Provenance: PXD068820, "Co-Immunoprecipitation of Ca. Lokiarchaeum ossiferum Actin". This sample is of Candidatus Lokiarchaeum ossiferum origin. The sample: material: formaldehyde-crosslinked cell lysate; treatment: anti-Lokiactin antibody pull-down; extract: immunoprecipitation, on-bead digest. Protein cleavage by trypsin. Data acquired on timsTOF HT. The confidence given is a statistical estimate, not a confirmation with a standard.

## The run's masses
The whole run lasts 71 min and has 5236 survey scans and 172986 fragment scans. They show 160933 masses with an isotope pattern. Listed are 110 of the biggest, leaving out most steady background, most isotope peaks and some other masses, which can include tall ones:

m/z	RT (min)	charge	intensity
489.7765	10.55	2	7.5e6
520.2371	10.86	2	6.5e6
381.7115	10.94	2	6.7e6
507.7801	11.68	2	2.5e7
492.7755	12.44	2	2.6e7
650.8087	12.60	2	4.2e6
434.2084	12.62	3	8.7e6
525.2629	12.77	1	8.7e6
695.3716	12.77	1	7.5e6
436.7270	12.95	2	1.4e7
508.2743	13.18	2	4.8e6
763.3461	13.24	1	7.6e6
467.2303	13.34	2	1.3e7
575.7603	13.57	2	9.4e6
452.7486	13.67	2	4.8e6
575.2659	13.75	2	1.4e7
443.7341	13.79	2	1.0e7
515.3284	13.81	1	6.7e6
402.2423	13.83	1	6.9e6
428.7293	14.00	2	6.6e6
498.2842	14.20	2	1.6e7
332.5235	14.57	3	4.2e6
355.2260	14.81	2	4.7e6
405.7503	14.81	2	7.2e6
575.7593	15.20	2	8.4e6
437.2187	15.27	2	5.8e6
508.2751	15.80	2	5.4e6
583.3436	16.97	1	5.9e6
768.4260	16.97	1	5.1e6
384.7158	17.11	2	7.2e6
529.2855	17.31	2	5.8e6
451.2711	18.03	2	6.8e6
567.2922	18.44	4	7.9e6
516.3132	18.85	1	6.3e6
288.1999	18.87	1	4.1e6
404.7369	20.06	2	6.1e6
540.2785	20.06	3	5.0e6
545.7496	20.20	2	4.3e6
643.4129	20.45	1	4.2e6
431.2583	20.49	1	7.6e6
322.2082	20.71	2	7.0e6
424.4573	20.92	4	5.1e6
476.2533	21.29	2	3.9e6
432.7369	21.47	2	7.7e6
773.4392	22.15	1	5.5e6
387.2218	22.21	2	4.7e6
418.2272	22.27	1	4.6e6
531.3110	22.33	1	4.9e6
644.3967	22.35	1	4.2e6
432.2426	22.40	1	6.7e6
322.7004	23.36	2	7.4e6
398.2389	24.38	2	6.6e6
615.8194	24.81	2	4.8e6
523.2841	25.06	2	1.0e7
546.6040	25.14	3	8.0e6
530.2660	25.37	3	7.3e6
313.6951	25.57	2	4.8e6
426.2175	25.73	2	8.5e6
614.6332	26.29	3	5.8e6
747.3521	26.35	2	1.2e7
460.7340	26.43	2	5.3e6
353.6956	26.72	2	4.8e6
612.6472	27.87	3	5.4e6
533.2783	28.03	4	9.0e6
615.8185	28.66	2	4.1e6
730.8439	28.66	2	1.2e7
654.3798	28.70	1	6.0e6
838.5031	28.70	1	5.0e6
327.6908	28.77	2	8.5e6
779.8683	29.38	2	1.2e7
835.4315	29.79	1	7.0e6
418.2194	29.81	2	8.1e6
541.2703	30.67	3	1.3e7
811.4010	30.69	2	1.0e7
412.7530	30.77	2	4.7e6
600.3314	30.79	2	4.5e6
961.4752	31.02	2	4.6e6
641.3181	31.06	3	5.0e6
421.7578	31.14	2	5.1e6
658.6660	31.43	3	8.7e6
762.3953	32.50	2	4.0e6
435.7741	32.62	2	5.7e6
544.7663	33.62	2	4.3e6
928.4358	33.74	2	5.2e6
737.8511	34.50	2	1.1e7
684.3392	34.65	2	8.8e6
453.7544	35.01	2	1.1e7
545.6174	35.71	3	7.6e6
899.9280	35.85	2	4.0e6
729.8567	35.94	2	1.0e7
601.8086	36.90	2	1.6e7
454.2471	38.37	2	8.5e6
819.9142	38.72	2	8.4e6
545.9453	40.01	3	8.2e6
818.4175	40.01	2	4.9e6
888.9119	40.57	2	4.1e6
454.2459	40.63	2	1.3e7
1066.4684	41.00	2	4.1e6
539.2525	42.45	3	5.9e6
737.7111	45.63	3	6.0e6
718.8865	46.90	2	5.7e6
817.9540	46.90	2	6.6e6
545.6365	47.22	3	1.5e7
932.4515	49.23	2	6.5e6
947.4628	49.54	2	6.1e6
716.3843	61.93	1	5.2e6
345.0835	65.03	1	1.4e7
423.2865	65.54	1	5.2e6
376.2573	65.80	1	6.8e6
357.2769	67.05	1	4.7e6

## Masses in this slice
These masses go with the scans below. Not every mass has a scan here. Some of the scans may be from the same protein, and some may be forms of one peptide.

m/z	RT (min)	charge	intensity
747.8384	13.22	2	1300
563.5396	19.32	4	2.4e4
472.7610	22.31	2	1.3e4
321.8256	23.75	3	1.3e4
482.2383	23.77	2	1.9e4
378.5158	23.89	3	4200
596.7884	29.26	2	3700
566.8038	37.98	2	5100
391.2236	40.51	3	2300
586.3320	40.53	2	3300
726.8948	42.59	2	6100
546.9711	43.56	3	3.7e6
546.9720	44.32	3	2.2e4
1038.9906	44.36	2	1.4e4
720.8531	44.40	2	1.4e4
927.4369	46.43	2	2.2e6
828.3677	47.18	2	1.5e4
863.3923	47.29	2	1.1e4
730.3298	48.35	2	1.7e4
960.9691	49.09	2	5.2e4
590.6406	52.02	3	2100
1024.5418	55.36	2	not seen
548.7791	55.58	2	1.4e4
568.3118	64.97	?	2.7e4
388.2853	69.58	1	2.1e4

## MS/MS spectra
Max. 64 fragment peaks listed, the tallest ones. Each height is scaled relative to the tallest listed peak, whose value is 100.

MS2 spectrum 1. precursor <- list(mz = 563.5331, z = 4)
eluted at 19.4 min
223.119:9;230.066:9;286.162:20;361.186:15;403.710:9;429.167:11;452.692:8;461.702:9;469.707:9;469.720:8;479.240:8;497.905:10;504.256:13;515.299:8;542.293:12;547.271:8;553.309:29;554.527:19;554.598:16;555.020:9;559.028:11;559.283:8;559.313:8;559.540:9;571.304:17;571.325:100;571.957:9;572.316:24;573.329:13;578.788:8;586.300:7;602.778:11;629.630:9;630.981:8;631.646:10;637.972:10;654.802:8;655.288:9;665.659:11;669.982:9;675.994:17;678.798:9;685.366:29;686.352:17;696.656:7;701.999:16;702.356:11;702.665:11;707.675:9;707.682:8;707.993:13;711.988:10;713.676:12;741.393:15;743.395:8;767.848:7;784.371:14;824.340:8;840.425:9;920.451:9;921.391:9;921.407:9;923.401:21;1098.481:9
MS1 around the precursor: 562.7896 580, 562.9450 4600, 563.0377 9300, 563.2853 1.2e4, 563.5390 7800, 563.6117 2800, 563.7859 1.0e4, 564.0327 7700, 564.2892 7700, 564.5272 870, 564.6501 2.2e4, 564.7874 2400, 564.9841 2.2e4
Possible identities: no reliable match

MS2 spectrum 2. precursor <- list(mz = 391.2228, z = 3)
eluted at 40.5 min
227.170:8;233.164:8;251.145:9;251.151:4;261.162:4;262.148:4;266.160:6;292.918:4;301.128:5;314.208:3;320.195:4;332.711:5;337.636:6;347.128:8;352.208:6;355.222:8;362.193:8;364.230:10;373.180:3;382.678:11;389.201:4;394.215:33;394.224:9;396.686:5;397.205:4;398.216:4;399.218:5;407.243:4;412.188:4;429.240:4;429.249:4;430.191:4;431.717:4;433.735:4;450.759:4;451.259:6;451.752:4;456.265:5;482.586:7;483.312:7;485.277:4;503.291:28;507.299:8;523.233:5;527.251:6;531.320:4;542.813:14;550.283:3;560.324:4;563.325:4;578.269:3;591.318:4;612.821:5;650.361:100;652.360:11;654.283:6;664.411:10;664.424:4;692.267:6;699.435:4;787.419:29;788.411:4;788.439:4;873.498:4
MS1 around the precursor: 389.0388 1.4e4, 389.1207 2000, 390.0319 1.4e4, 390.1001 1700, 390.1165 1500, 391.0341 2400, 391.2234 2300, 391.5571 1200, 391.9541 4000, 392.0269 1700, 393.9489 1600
Possible identities:
1. SAILHFIQSR (confident)
From: VWFA domain-containing protein (NEF87_003043, A0ABY6HTT0)
Labelled peaks: 233.16: int FI-28 | 251.15: int LH | 261.16: int FI | 262.15: y2 | 373.18: y3-17 | 394.22: y6^2+ | 398.22: int LHF | 450.76: y7^2+ | 485.28: y4-18 | 503.29: y4 | 507.30: y8^2+ | 542.81: y9^2+ | 650.36: y5 | 787.42: y6

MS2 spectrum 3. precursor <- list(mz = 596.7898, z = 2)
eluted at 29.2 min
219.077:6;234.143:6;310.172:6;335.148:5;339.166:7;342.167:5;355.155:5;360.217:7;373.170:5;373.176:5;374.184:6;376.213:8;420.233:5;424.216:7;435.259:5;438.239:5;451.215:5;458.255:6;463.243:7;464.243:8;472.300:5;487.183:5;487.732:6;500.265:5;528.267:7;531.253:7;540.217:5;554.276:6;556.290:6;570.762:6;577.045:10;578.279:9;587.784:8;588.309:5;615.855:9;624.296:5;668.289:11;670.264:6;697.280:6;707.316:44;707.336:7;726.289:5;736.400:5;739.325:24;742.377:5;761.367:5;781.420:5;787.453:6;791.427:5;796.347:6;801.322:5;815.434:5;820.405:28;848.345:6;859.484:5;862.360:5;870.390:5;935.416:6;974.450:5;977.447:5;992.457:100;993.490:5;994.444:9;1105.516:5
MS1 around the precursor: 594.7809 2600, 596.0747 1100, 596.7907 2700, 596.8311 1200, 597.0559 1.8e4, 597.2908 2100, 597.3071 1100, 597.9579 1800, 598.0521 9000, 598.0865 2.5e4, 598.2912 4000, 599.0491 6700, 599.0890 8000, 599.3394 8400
Possible identities:
1. SLGDLEDSAASK (confident)
From: CN hydrolase domain-containing protein (NEF87_002976, A0ABY6HT45)
Labelled peaks: 234.14: y2 | 355.16: b4-18 | 373.17: b4 | 376.21: y4 | 463.24: y5 | 487.73: y10-18^2+ | 578.28: y6 | 587.78: precursor-18^2+ | 707.32: y7 | 820.41: y8 | 870.39: b9-18 | 935.42: y9 | 974.45: y10-18 | 992.46: y10 | 1105.52: y11

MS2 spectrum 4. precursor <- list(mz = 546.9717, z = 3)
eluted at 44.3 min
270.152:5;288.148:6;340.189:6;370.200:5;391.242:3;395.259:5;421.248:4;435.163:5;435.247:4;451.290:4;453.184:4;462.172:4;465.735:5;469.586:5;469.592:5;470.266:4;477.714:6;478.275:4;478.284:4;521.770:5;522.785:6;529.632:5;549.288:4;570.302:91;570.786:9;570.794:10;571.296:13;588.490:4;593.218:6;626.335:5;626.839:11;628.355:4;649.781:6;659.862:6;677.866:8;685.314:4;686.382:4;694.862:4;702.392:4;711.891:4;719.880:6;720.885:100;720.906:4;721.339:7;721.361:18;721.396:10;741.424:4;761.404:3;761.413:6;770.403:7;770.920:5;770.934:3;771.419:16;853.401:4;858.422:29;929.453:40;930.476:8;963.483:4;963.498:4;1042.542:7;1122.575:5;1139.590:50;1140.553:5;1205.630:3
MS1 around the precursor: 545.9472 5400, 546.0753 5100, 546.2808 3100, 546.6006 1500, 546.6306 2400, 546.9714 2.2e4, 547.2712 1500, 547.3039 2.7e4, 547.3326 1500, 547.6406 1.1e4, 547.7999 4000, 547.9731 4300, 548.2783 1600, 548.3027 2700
Possible identities: not identified

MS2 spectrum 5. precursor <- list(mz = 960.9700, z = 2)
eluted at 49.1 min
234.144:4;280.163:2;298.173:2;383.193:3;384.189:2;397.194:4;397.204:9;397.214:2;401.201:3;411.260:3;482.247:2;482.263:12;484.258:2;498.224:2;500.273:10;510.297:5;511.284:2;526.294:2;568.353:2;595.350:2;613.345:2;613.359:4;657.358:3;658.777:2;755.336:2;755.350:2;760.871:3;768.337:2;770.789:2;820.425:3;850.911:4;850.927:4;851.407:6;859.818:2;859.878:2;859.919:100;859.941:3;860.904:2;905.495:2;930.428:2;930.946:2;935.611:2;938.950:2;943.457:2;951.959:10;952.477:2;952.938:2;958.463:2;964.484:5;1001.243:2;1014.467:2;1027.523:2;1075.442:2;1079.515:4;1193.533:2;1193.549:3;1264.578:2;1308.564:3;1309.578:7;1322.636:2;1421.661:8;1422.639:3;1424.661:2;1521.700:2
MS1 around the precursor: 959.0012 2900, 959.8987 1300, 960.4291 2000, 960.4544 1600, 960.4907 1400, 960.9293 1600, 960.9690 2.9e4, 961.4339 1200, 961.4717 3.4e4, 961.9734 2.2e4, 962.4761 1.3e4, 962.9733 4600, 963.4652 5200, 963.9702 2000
Possible identities:
1. TTPTVLDSDGSYFLYNK (tentative)
Labelled peaks: 383.19: b4-18 | 401.20: b4 | 411.26: int PTVL | 482.26: b5-18 | 500.27: b5 | 595.35: b6-18 | 613.36: b6 | 760.87: y13^2+ | 850.91: y15-18^2+ | 851.41: y15-17^2+ | 859.92: y15^2+ | 930.43: b9 | 951.96: precursor-18^2+ | 1193.55: y10 | 1308.56: y11 | 1421.66: y12

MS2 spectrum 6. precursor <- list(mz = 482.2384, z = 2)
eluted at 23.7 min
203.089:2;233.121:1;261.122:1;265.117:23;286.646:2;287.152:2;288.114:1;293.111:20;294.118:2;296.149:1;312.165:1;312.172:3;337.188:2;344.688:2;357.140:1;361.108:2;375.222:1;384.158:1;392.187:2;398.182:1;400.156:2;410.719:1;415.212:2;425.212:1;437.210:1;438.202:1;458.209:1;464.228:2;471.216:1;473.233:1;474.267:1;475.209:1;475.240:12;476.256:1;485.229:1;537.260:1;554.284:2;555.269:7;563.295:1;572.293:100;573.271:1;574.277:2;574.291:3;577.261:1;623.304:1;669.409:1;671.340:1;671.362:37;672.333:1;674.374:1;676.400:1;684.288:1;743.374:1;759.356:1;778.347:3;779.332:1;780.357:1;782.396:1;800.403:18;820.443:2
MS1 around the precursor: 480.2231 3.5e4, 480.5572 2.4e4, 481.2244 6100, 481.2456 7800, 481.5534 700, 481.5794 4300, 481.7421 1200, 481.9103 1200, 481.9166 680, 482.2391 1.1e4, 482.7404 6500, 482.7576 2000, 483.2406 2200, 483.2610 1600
Possible identities:
1. YEVPYHR (confident)
From: Peptidase S8/S53 domain-containing protein (NEF87_001474, A0ABY6HNV3)
Labelled peaks: 261.12: int PY | 265.12: a2 | 286.65: y4^2+ | 293.11: b2 | 312.17: y2 | 392.19: b3 | 398.18: int PYH | 458.21: y3-17 | 471.22: b4-18 | 473.23: precursor-18^2+ | 475.24: y3 | 554.28: y4-18 | 555.27: y4-17 | 572.29: y4 | 671.36: y5 | 782.40: y6-18 | 800.40: y6

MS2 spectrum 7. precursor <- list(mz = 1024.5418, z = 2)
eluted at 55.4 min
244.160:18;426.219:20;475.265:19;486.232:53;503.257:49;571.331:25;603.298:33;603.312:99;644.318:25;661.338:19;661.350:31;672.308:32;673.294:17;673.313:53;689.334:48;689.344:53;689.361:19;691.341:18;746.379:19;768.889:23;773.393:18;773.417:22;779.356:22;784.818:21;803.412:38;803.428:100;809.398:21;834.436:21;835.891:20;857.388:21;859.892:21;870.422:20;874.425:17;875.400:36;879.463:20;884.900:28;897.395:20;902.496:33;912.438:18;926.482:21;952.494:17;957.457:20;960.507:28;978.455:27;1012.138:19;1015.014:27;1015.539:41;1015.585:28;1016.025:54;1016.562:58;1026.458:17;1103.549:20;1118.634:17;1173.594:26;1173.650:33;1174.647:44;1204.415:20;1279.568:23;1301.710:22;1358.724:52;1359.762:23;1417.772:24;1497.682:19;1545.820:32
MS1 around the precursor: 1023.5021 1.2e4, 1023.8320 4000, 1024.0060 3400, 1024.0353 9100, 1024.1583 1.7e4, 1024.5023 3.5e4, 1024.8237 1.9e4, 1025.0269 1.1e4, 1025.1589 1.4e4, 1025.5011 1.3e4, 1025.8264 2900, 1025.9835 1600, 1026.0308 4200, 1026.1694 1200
Possible identities: not identified

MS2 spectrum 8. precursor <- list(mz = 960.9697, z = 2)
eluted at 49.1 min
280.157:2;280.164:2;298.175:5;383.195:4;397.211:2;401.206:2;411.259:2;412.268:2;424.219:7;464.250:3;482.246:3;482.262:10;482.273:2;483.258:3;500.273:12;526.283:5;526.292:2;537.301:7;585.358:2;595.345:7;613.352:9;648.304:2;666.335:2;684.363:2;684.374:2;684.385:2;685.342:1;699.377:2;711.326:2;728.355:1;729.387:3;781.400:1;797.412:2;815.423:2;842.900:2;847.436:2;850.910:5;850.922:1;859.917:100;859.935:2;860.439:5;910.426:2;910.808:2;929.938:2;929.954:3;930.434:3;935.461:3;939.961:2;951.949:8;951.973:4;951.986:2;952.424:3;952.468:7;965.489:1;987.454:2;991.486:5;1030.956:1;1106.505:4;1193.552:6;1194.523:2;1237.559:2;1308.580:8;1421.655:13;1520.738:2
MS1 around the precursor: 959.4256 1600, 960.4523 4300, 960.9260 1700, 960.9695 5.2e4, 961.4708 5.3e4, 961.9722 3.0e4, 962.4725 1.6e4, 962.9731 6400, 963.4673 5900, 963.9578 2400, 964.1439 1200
Possible identities:
1. TTPTVLDSDGSYFLYNK (leaning)
Labelled peaks: 280.16: int PTV-18 | 298.18: int PTV | 383.20: b4-18 | 401.21: b4 | 411.26: int PTVL | 424.22: y3 | 482.26: b5-18 | 500.27: b5 | 526.28: int PTVLD | 537.30: y4 | 585.36: a6 | 595.35: b6-18 | 613.35: b6 | 684.37: y5 | 711.33: y12^2+ | 797.41: b8-18 | 815.42: b8 | 847.44: y6 | 850.91: y15-18^2+ | 859.92: y15^2+ | 910.43: y16^2+ | 930.43: b9 | 951.95: precursor-18^2+ | 952.47: precursor-17^2+ | 987.45: b10 | 991.49: y8 | 1106.51: y9 | 1193.55: y10 | 1237.56: b12 | 1308.58: y11 | 1421.66: y12 | 1520.74: y13

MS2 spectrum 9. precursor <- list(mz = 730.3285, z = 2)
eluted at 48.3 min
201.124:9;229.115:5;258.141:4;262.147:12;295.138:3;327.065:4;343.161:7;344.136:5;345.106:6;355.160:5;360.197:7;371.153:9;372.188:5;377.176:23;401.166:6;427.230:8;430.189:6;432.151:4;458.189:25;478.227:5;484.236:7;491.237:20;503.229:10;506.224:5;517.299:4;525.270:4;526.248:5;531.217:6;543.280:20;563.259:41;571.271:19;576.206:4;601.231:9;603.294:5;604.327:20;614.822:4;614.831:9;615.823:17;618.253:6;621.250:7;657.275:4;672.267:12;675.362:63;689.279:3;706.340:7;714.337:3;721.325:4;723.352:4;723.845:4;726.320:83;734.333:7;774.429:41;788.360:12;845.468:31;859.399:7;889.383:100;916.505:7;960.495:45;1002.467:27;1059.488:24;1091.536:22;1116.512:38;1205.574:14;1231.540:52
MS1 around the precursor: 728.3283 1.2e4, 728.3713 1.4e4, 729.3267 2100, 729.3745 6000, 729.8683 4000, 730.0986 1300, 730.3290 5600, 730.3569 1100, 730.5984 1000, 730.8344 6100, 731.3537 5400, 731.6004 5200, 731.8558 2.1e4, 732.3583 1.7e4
Possible identities:
1. DIDGGLYYWDSR (confident)
From: Peptidase S8/S53 domain-containing protein (NEF87_001474, A0ABY6HNV3)
Labelled peaks: 201.12: a2 | 229.12: b2 | 262.15: y2 | 343.16: int IDGG | 377.18: y3 | 401.17: b4 | 430.19: a5 | 458.19: b5 | 543.28: a6 | 563.26: y4 | 571.27: b6 | 706.34: a7 | 721.33: precursor-18^2+ | 726.32: y5 | 734.33: b7 | 889.38: y6 | 1002.47: y7 | 1059.49: y8 | 1116.51: y9 | 1231.54: y10

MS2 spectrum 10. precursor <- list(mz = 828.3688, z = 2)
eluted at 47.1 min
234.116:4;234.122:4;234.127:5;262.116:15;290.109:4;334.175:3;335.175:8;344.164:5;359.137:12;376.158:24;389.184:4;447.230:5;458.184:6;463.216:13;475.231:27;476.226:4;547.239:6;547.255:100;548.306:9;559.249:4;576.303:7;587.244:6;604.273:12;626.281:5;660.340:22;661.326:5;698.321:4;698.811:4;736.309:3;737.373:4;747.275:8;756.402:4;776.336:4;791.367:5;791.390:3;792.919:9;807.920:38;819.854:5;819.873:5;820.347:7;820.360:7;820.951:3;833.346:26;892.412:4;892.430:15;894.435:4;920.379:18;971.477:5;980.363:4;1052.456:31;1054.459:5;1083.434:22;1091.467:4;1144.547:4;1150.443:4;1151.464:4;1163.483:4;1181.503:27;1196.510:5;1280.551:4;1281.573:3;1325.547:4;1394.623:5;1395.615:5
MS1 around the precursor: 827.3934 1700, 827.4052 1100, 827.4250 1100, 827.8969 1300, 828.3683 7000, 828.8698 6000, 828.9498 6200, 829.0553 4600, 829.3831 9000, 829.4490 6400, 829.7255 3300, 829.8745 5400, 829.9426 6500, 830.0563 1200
Possible identities:
1. NFNVEC(+57.02)TMLPDGMK (confident)
From: OsmC family peroxiredoxin (NEF87_001101, A0ABY6HMS8)
Labelled peaks: 234.12: a2 | 262.12: b2 | 335.18: y3 | 359.14: b3-17 | 376.16: b3 | 475.23: b4 | 547.26: y5 | 587.24: b5-17 | 604.27: b5 | 660.34: y6 | 747.28: b6-17 | 819.85: precursor-17^2+ | 820.36: precursor-17^2+ M+1 | 892.43: y8 | 1052.46: y9 | 1091.47: b9-18 | 1163.48: y10-18 | 1181.50: y10 | 1394.62: y12 | 1395.62: y12 M+1

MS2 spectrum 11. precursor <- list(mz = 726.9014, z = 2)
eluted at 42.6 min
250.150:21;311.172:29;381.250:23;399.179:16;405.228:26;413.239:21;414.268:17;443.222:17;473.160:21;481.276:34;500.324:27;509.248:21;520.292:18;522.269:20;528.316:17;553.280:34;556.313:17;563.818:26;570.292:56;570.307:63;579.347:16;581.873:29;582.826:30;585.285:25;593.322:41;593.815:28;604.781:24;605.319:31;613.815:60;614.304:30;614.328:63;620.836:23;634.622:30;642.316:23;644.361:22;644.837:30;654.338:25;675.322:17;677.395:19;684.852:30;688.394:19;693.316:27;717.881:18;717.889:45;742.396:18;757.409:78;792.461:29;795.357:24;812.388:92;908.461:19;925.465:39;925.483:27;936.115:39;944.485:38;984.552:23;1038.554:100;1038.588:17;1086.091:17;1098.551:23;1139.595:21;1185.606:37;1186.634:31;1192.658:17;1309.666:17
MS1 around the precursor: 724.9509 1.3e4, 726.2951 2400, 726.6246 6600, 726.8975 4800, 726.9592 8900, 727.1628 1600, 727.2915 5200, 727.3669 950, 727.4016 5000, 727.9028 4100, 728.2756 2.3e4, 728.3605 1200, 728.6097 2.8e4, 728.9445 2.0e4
Possible identities:
1. GPIFILHDEGINK (confident)
From: Uncharacterized protein (NEF87_004854, A0ABY6I1J2)
Labelled peaks: 500.32: a5 | 528.32: b5 | 593.32: y10^2+ | 644.84: b12-18^2+ | 675.32: y6 | 717.89: precursor-18^2+ | 795.36: y7-17 | 812.39: y7 | 908.46: y8-17 | 925.47: y8 | 1038.55: y9 | 1185.61: y10 | 1192.66: b11

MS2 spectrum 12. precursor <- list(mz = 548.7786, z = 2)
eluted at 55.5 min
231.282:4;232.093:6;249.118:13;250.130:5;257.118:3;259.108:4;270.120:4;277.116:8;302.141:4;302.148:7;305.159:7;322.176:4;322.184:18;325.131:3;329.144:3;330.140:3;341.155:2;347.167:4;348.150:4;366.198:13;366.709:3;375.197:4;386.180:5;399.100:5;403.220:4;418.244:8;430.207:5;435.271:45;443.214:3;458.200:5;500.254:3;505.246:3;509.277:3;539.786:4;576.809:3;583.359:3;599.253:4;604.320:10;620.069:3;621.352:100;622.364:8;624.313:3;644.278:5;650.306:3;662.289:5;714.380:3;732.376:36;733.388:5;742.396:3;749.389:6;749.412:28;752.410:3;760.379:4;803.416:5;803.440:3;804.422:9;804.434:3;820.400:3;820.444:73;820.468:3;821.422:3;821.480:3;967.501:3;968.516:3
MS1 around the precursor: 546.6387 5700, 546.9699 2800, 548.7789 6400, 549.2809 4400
Possible identities:
1. EFAQWLFR (confident)
From: TIGR00266 family protein (NEF87_002052, A0ABY6HQK7)
Labelled peaks: 249.12: a2 | 259.11: b2-18 | 277.12: b2 | 305.16: y2-17 | 322.18: y2 | 330.14: b3-18 | 347.17: int FAQ | 348.15: b3 | 386.18: int AQW | 418.24: y3-17 | 435.27: y3 | 458.20: b4-18 | 539.79: precursor-18^2+ | 604.32: y4-17 | 621.35: y4 | 644.28: b5-18 | 662.29: b5 | 732.38: y5-17 | 749.41: y5 | 803.42: y6-17 | 820.44: y6 | 967.50: y7

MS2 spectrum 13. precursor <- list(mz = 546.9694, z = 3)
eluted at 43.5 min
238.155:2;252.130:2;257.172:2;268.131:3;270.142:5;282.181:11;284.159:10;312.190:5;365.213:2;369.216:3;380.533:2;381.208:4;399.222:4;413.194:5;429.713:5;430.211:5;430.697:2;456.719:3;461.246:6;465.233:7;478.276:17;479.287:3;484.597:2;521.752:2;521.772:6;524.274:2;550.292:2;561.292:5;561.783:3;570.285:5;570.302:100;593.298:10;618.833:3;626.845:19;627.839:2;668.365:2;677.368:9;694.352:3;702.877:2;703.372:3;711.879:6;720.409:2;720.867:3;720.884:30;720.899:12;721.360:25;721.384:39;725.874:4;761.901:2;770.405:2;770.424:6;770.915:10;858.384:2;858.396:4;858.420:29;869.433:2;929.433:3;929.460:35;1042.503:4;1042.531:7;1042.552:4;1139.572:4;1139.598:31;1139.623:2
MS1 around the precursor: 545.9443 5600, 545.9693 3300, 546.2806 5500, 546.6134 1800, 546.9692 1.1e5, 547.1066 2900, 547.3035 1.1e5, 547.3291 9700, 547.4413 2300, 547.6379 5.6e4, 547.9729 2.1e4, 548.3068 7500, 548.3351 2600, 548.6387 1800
Possible identities:
1. VVSTLAITHQDWLR (tentative)
Labelled peaks: 369.22: b4-18 | 561.29: y9-18^2+ | 561.78: y9-17^2+ | 570.30: y9^2+ | 626.85: y10^2+ | 668.37: y11-18^2+ | 677.37: y11^2+ | 711.88: y12-18^2+ | 720.88: y12^2+ | 721.38: y12^2+ M+1 | 761.90: y13-17^2+ | 770.42: y13^2+ | 1139.60: y9

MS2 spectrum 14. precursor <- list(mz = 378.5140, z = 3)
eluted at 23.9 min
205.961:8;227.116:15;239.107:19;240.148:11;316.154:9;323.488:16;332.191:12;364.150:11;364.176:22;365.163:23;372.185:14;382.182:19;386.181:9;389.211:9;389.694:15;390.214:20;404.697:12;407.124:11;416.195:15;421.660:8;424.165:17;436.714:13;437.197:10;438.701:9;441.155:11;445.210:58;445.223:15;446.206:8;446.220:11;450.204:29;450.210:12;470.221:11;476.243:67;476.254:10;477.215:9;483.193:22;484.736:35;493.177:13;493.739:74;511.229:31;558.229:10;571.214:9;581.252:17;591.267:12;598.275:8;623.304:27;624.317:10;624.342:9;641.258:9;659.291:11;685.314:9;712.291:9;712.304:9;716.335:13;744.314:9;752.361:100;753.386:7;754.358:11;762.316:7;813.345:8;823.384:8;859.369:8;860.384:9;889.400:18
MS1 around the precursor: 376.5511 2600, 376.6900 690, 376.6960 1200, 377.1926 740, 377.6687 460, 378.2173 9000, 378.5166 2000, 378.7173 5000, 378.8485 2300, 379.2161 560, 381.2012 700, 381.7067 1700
Possible identities:
1. FPHEFSGGQK (confident)
From: Glucose import ATP-binding protein GlcV (NEF87_000727, A0ABY6HNI6)
Labelled peaks: 227.12: b2-18 | 332.19: y3 | 364.15: int EFS | 364.18: b3-18 | 372.19: y4-17 | 382.18: b3 | 389.21: y4 | 445.21: y8^2+ | 476.24: y5 | 484.74: y9-18^2+ | 493.74: y9^2+ | 511.23: b4 | 623.30: y6 | 752.36: y7 | 859.37: b8 | 889.40: y8

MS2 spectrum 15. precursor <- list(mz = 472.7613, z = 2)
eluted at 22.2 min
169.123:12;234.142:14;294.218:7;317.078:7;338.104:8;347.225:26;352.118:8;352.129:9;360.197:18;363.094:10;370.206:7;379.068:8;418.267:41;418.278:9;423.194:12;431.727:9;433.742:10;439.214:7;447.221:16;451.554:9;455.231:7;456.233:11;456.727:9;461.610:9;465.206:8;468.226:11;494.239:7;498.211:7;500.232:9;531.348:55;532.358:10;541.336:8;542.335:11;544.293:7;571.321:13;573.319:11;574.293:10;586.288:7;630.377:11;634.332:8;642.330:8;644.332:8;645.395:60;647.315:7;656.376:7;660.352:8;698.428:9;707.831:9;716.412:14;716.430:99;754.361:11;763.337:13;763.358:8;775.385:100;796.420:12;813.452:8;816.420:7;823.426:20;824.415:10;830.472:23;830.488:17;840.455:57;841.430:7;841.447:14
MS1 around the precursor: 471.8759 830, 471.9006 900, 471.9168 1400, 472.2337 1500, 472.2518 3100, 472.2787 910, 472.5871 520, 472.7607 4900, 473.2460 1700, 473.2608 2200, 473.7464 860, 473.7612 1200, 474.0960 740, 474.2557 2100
Possible identities:
1. NNANLALSK (confident)
From: Peptidase S8/S53 domain-containing protein (NEF87_001474, A0ABY6HNV3)
Labelled peaks: 234.14: y2 | 347.23: y3 | 370.21: int ANLA | 418.27: y4 | 531.35: y5 | 645.40: y6 | 698.43: y7-18 | 716.43: y7 | 813.45: y8-17 | 830.47: y8

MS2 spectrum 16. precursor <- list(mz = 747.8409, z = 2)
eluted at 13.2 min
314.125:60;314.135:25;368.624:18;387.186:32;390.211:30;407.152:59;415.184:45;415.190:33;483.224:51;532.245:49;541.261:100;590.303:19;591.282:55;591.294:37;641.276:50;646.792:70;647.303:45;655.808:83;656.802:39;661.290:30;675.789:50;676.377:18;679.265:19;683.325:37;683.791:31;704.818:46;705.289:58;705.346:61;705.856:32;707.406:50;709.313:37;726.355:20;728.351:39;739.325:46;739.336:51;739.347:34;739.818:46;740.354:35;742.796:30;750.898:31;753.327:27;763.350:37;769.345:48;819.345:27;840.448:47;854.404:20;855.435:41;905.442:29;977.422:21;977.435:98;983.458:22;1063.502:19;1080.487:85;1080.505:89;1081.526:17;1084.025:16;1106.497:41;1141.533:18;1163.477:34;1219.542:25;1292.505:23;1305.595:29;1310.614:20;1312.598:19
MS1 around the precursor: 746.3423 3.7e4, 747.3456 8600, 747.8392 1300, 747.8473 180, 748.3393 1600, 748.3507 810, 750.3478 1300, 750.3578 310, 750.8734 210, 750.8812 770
Possible identities:
1. SPETPEQHAQNEK (confident)
From: Butyrate:acetyl-CoA coenzyme A-transferase (NEF87_002311, A0ABY6HRH6)
Labelled peaks: 314.14: b3 | 387.19: a4 | 415.18: b4 | 483.22: y8-18^2+ | 532.25: y9-17^2+ | 591.28: y10^2+ | 641.28: b6 | 646.79: y11-18^2+ | 655.81: y11^2+ | 709.31: y6-17 | 726.36: y6 | 739.34: precursor-17^2+ | 769.35: b7 | 854.40: y7 | 977.44: b9 | 983.46: y8 | 1080.51: y9 | 1219.54: b11 | 1310.61: y11

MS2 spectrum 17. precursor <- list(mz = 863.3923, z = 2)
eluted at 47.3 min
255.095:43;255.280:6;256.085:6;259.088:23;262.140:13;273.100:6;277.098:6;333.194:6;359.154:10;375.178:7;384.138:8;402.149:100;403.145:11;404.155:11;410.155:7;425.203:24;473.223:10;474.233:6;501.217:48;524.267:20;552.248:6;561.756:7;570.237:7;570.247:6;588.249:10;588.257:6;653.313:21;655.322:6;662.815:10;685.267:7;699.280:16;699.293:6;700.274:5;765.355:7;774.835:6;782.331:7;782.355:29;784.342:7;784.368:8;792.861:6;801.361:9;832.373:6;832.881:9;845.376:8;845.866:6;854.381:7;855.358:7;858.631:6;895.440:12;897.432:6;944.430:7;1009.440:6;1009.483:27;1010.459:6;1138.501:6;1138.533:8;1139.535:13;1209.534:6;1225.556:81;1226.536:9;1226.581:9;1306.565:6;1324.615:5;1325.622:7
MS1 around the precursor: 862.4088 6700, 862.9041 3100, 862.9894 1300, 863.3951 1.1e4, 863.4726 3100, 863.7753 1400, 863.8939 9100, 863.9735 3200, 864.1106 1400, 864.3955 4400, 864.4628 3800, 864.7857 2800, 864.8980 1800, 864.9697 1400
Possible identities:
1. (+42.01)-TEEVSENIEEVYDK (confident)
From: Glucose import ATP-binding protein GlcV (NEF87_000727, A0ABY6HNI6)
Labelled peaks: 255.10: b2-18 | 262.14: y2 | 384.14: b3-18 | 402.15: b3 | 425.20: y3 | 473.22: a4 | 501.22: b4 | 524.27: y4 | 570.24: b5-18 | 588.25: b5 | 653.31: y5 | 662.82: y11^2+ | 699.28: b6-18 | 782.36: y6 | 854.38: precursor-18^2+ | 895.44: y7 | 1009.48: y8 | 1138.53: y9 | 1225.56: y10 | 1324.62: y11 | 1325.62: y11 M+1

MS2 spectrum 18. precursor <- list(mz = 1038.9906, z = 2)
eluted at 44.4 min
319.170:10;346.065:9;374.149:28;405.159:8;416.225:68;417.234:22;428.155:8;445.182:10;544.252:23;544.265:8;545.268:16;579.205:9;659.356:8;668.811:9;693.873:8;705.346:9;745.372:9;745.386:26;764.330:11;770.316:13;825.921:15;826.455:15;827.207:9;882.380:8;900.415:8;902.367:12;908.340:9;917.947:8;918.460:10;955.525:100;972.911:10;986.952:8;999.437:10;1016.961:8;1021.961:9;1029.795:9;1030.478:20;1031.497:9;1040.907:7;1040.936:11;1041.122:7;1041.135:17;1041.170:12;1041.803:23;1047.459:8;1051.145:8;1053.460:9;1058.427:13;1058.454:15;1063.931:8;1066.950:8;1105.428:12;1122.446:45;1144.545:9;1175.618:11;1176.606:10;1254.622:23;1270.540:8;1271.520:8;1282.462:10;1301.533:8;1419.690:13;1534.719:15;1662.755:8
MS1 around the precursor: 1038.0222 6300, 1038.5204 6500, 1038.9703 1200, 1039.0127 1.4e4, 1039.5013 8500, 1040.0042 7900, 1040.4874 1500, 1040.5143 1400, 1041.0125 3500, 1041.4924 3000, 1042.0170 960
Possible identities:
1. NQMAVDENGYPLSLEPSGR (confident)
From: Peptidase S8/S53 domain-containing protein (NEF87_001474, A0ABY6HNV3)
Labelled peaks: 319.17: y3 | 374.15: b3 | 416.23: y4 | 428.16: b4-17 | 445.18: b4 | 544.25: b5 | 545.27: y5 | 745.39: y7 | 770.32: b7-18 | 902.37: b8 | 917.95: y17^2+ | 955.53: y9 | 1030.48: precursor-17^2+ | 1105.43: b10-17 | 1122.45: b10 | 1175.62: y11

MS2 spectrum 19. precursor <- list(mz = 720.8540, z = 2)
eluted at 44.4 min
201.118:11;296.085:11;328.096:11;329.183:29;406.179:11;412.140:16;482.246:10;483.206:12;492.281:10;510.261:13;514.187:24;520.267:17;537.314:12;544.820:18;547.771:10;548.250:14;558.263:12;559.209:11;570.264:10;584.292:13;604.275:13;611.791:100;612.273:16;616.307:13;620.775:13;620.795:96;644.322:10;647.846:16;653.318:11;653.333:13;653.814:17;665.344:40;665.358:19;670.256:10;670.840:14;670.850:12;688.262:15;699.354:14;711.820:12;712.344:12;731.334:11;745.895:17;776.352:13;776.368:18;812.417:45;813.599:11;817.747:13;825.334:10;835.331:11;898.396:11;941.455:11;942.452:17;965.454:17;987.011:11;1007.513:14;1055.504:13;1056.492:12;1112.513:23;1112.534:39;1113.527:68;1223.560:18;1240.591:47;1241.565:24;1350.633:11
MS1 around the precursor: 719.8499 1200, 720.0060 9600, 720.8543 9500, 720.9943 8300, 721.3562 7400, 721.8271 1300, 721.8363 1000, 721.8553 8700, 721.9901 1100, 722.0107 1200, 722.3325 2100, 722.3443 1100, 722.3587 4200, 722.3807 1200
Possible identities:
1. TVQGNEFEFEIK (confident)
From: TIGR00266 family protein (NEF87_002052, A0ABY6HQK7)
Labelled peaks: 329.18: b3 | 547.77: y9-18^2+ | 548.25: y9-17^2+ | 611.79: y10-18^2+ | 612.27: b6-17 | 620.80: y10^2+ | 665.34: y5 | 712.34: precursor-17^2+ | 776.35: b7 | 812.42: y6 | 941.46: y7 | 1055.50: y8 | 1112.53: y9 | 1223.56: y10-17 | 1240.59: y10

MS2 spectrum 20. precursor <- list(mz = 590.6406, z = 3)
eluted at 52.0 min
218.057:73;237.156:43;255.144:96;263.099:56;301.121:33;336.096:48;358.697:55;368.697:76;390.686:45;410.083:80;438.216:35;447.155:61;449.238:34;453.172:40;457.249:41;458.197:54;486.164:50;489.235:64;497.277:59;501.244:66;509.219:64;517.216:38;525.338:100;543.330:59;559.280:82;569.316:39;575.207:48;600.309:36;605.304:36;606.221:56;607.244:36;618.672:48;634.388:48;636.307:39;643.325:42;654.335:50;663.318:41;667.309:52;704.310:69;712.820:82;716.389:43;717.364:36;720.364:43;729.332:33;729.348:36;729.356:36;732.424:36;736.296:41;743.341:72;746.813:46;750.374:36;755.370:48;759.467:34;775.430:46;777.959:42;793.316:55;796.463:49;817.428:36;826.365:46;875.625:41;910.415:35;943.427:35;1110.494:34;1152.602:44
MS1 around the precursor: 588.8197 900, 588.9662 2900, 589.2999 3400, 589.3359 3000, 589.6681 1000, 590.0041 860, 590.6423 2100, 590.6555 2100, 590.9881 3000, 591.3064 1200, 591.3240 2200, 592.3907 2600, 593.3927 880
Possible identities:
1. ALLNLVESSGGEVYYR (fairly confident)
From: Glucose import ATP-binding protein GlcV (NEF87_000727, A0ABY6HNI6)
Labelled peaks: 501.24: y3 | 525.34: b5 | 600.31: y4 | 729.36: y5 | 826.37: y7-17 | 1152.60: b12-18

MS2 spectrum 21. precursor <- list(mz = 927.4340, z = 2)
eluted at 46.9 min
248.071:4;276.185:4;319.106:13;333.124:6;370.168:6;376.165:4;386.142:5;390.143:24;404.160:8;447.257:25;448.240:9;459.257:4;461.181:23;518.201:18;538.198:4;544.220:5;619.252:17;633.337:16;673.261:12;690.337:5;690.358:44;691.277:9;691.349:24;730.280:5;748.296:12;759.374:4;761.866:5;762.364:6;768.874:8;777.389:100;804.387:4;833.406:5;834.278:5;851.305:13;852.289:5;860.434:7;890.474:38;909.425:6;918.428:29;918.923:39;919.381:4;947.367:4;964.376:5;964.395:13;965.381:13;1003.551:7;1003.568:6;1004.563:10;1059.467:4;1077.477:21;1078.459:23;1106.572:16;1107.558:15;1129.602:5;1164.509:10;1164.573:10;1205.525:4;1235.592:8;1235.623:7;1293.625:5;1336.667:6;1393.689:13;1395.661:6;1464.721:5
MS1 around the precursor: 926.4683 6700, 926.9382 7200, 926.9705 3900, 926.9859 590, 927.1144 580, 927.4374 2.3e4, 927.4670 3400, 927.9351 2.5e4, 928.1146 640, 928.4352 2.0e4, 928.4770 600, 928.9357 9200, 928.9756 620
Possible identities:
1. STMMSGEGVIC(+57.02)QLTGPGK selected as M+1 (tentative)
From: TIGR00266 family protein (NEF87_002052, A0ABY6HQK7), if the peptide is right
Labelled peaks: 459.26: y5 | 538.20: b5 | 860.43: y8 | 918.43: precursor-17^2+ | 918.92: precursor-17^2+ M+1 | 1129.60: y11

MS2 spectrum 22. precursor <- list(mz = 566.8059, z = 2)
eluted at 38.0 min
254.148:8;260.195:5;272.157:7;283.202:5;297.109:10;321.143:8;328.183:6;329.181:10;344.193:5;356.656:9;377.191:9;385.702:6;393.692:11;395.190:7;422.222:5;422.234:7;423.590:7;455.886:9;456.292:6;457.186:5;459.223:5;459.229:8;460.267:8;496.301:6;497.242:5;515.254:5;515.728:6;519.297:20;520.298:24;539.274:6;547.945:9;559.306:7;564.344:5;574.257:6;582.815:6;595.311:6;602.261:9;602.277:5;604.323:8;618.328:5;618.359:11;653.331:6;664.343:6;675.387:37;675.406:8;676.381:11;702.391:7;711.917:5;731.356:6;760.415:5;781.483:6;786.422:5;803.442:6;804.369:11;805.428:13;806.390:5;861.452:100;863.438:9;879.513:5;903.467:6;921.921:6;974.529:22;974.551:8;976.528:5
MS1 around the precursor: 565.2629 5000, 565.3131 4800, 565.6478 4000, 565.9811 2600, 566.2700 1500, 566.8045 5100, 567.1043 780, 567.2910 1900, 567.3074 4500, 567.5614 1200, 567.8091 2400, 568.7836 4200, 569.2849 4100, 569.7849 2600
Possible identities:
1. SALGEGVGMAIK (confident)
From: VWFA domain-containing protein (NEF87_003043, A0ABY6HTT0)
Labelled peaks: 254.15: b3-18 | 260.20: y2 | 272.16: b3 | 329.18: b4 | 422.22: y9-18^2+ | 497.24: b6-18 | 515.25: b6 | 519.30: y5 | 618.36: y6 | 653.33: b8-18 | 675.39: y7 | 786.42: y8-18 | 861.45: y9 | 974.53: y10

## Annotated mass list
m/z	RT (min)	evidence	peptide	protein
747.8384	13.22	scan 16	SPETPEQHAQNEK	Butyrate:acetyl-CoA coenzyme A-transferase (A0ABY6HRH6)
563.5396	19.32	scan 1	unassigned	-
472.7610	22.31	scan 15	NNANLALSK	Peptidase S8/S53 domain-containing protein (A0ABY6HNV3)
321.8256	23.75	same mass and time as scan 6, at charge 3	YEVPYHR	Peptidase S8/S53 domain-containing protein (A0ABY6HNV3)
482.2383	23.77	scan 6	YEVPYHR	Peptidase S8/S53 domain-containing protein (A0ABY6HNV3)
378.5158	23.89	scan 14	FPHEFSGGQK	Glucose import ATP-binding protein GlcV (A0ABY6HNI6)
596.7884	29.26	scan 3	SLGDLEDSAASK	CN hydrolase domain-containing protein (A0ABY6HT45)
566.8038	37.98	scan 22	SALGEGVGMAIK	VWFA domain-containing protein (A0ABY6HTT0)
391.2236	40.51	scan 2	SAILHFIQSR	VWFA domain-containing protein (A0ABY6HTT0)
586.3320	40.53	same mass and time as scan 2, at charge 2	SAILHFIQSR	VWFA domain-containing protein (A0ABY6HTT0)
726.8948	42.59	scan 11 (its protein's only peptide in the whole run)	GPIFILHDEGINK	Uncharacterized protein (A0ABY6I1J2) (rests on one peptide)
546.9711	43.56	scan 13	VVSTLAITHQDWLR (only a guess)	-
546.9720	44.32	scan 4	unassigned	-
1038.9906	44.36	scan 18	NQMAVDENGYPLSLEPSGR	Peptidase S8/S53 domain-containing protein (A0ABY6HNV3)
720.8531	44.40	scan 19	TVQGNEFEFEIK	TIGR00266 family protein (A0ABY6HQK7)
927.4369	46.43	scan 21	STMMSGEGVIC(+57.02)QLTGPGK selected as M+1 (uncertain)	TIGR00266 family protein (A0ABY6HQK7), if the peptide is right
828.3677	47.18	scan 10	NFNVEC(+57.02)TMLPDGMK	OsmC family peroxiredoxin (A0ABY6HMS8)
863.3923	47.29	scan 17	(+42.01)-TEEVSENIEEVYDK	Glucose import ATP-binding protein GlcV (A0ABY6HNI6)
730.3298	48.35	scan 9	DIDGGLYYWDSR	Peptidase S8/S53 domain-containing protein (A0ABY6HNV3)
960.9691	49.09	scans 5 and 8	TTPTVLDSDGSYFLYNK (uncertain)	-
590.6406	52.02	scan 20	ALLNLVESSGGEVYYR	Glucose import ATP-binding protein GlcV (A0ABY6HNI6)
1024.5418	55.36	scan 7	unassigned	-
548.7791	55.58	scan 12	EFAQWLFR	TIGR00266 family protein (A0ABY6HQK7)
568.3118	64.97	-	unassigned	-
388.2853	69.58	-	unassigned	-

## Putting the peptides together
- Scans 2 and 22: 2 peptides of VWFA domain-containing protein (NEF87_003043, A0ABY6HTT0). These scans cover residues 16-25 and 75-86 of its 393 residues.
- Scans 6, 9, 15 and 18: 4 peptides of Peptidase S8/S53 domain-containing protein (NEF87_001474, A0ABY6HNV3). These scans cover residues 226-244, 403-411, 775-781 and 792-803 of its 1712 residues.
- Scans 12 and 19: 2 peptides of TIGR00266 family protein (NEF87_002052, A0ABY6HQK7). These scans cover residues 2-13 and 222-229 of its 251 residues. Scan 21 may belong here too.
- Scans 14, 17 and 20: 3 peptides of Glucose import ATP-binding protein GlcV (NEF87_000727, A0ABY6HNI6). These scans cover residues 2-15, 75-90 and 166-175 of its 340 residues.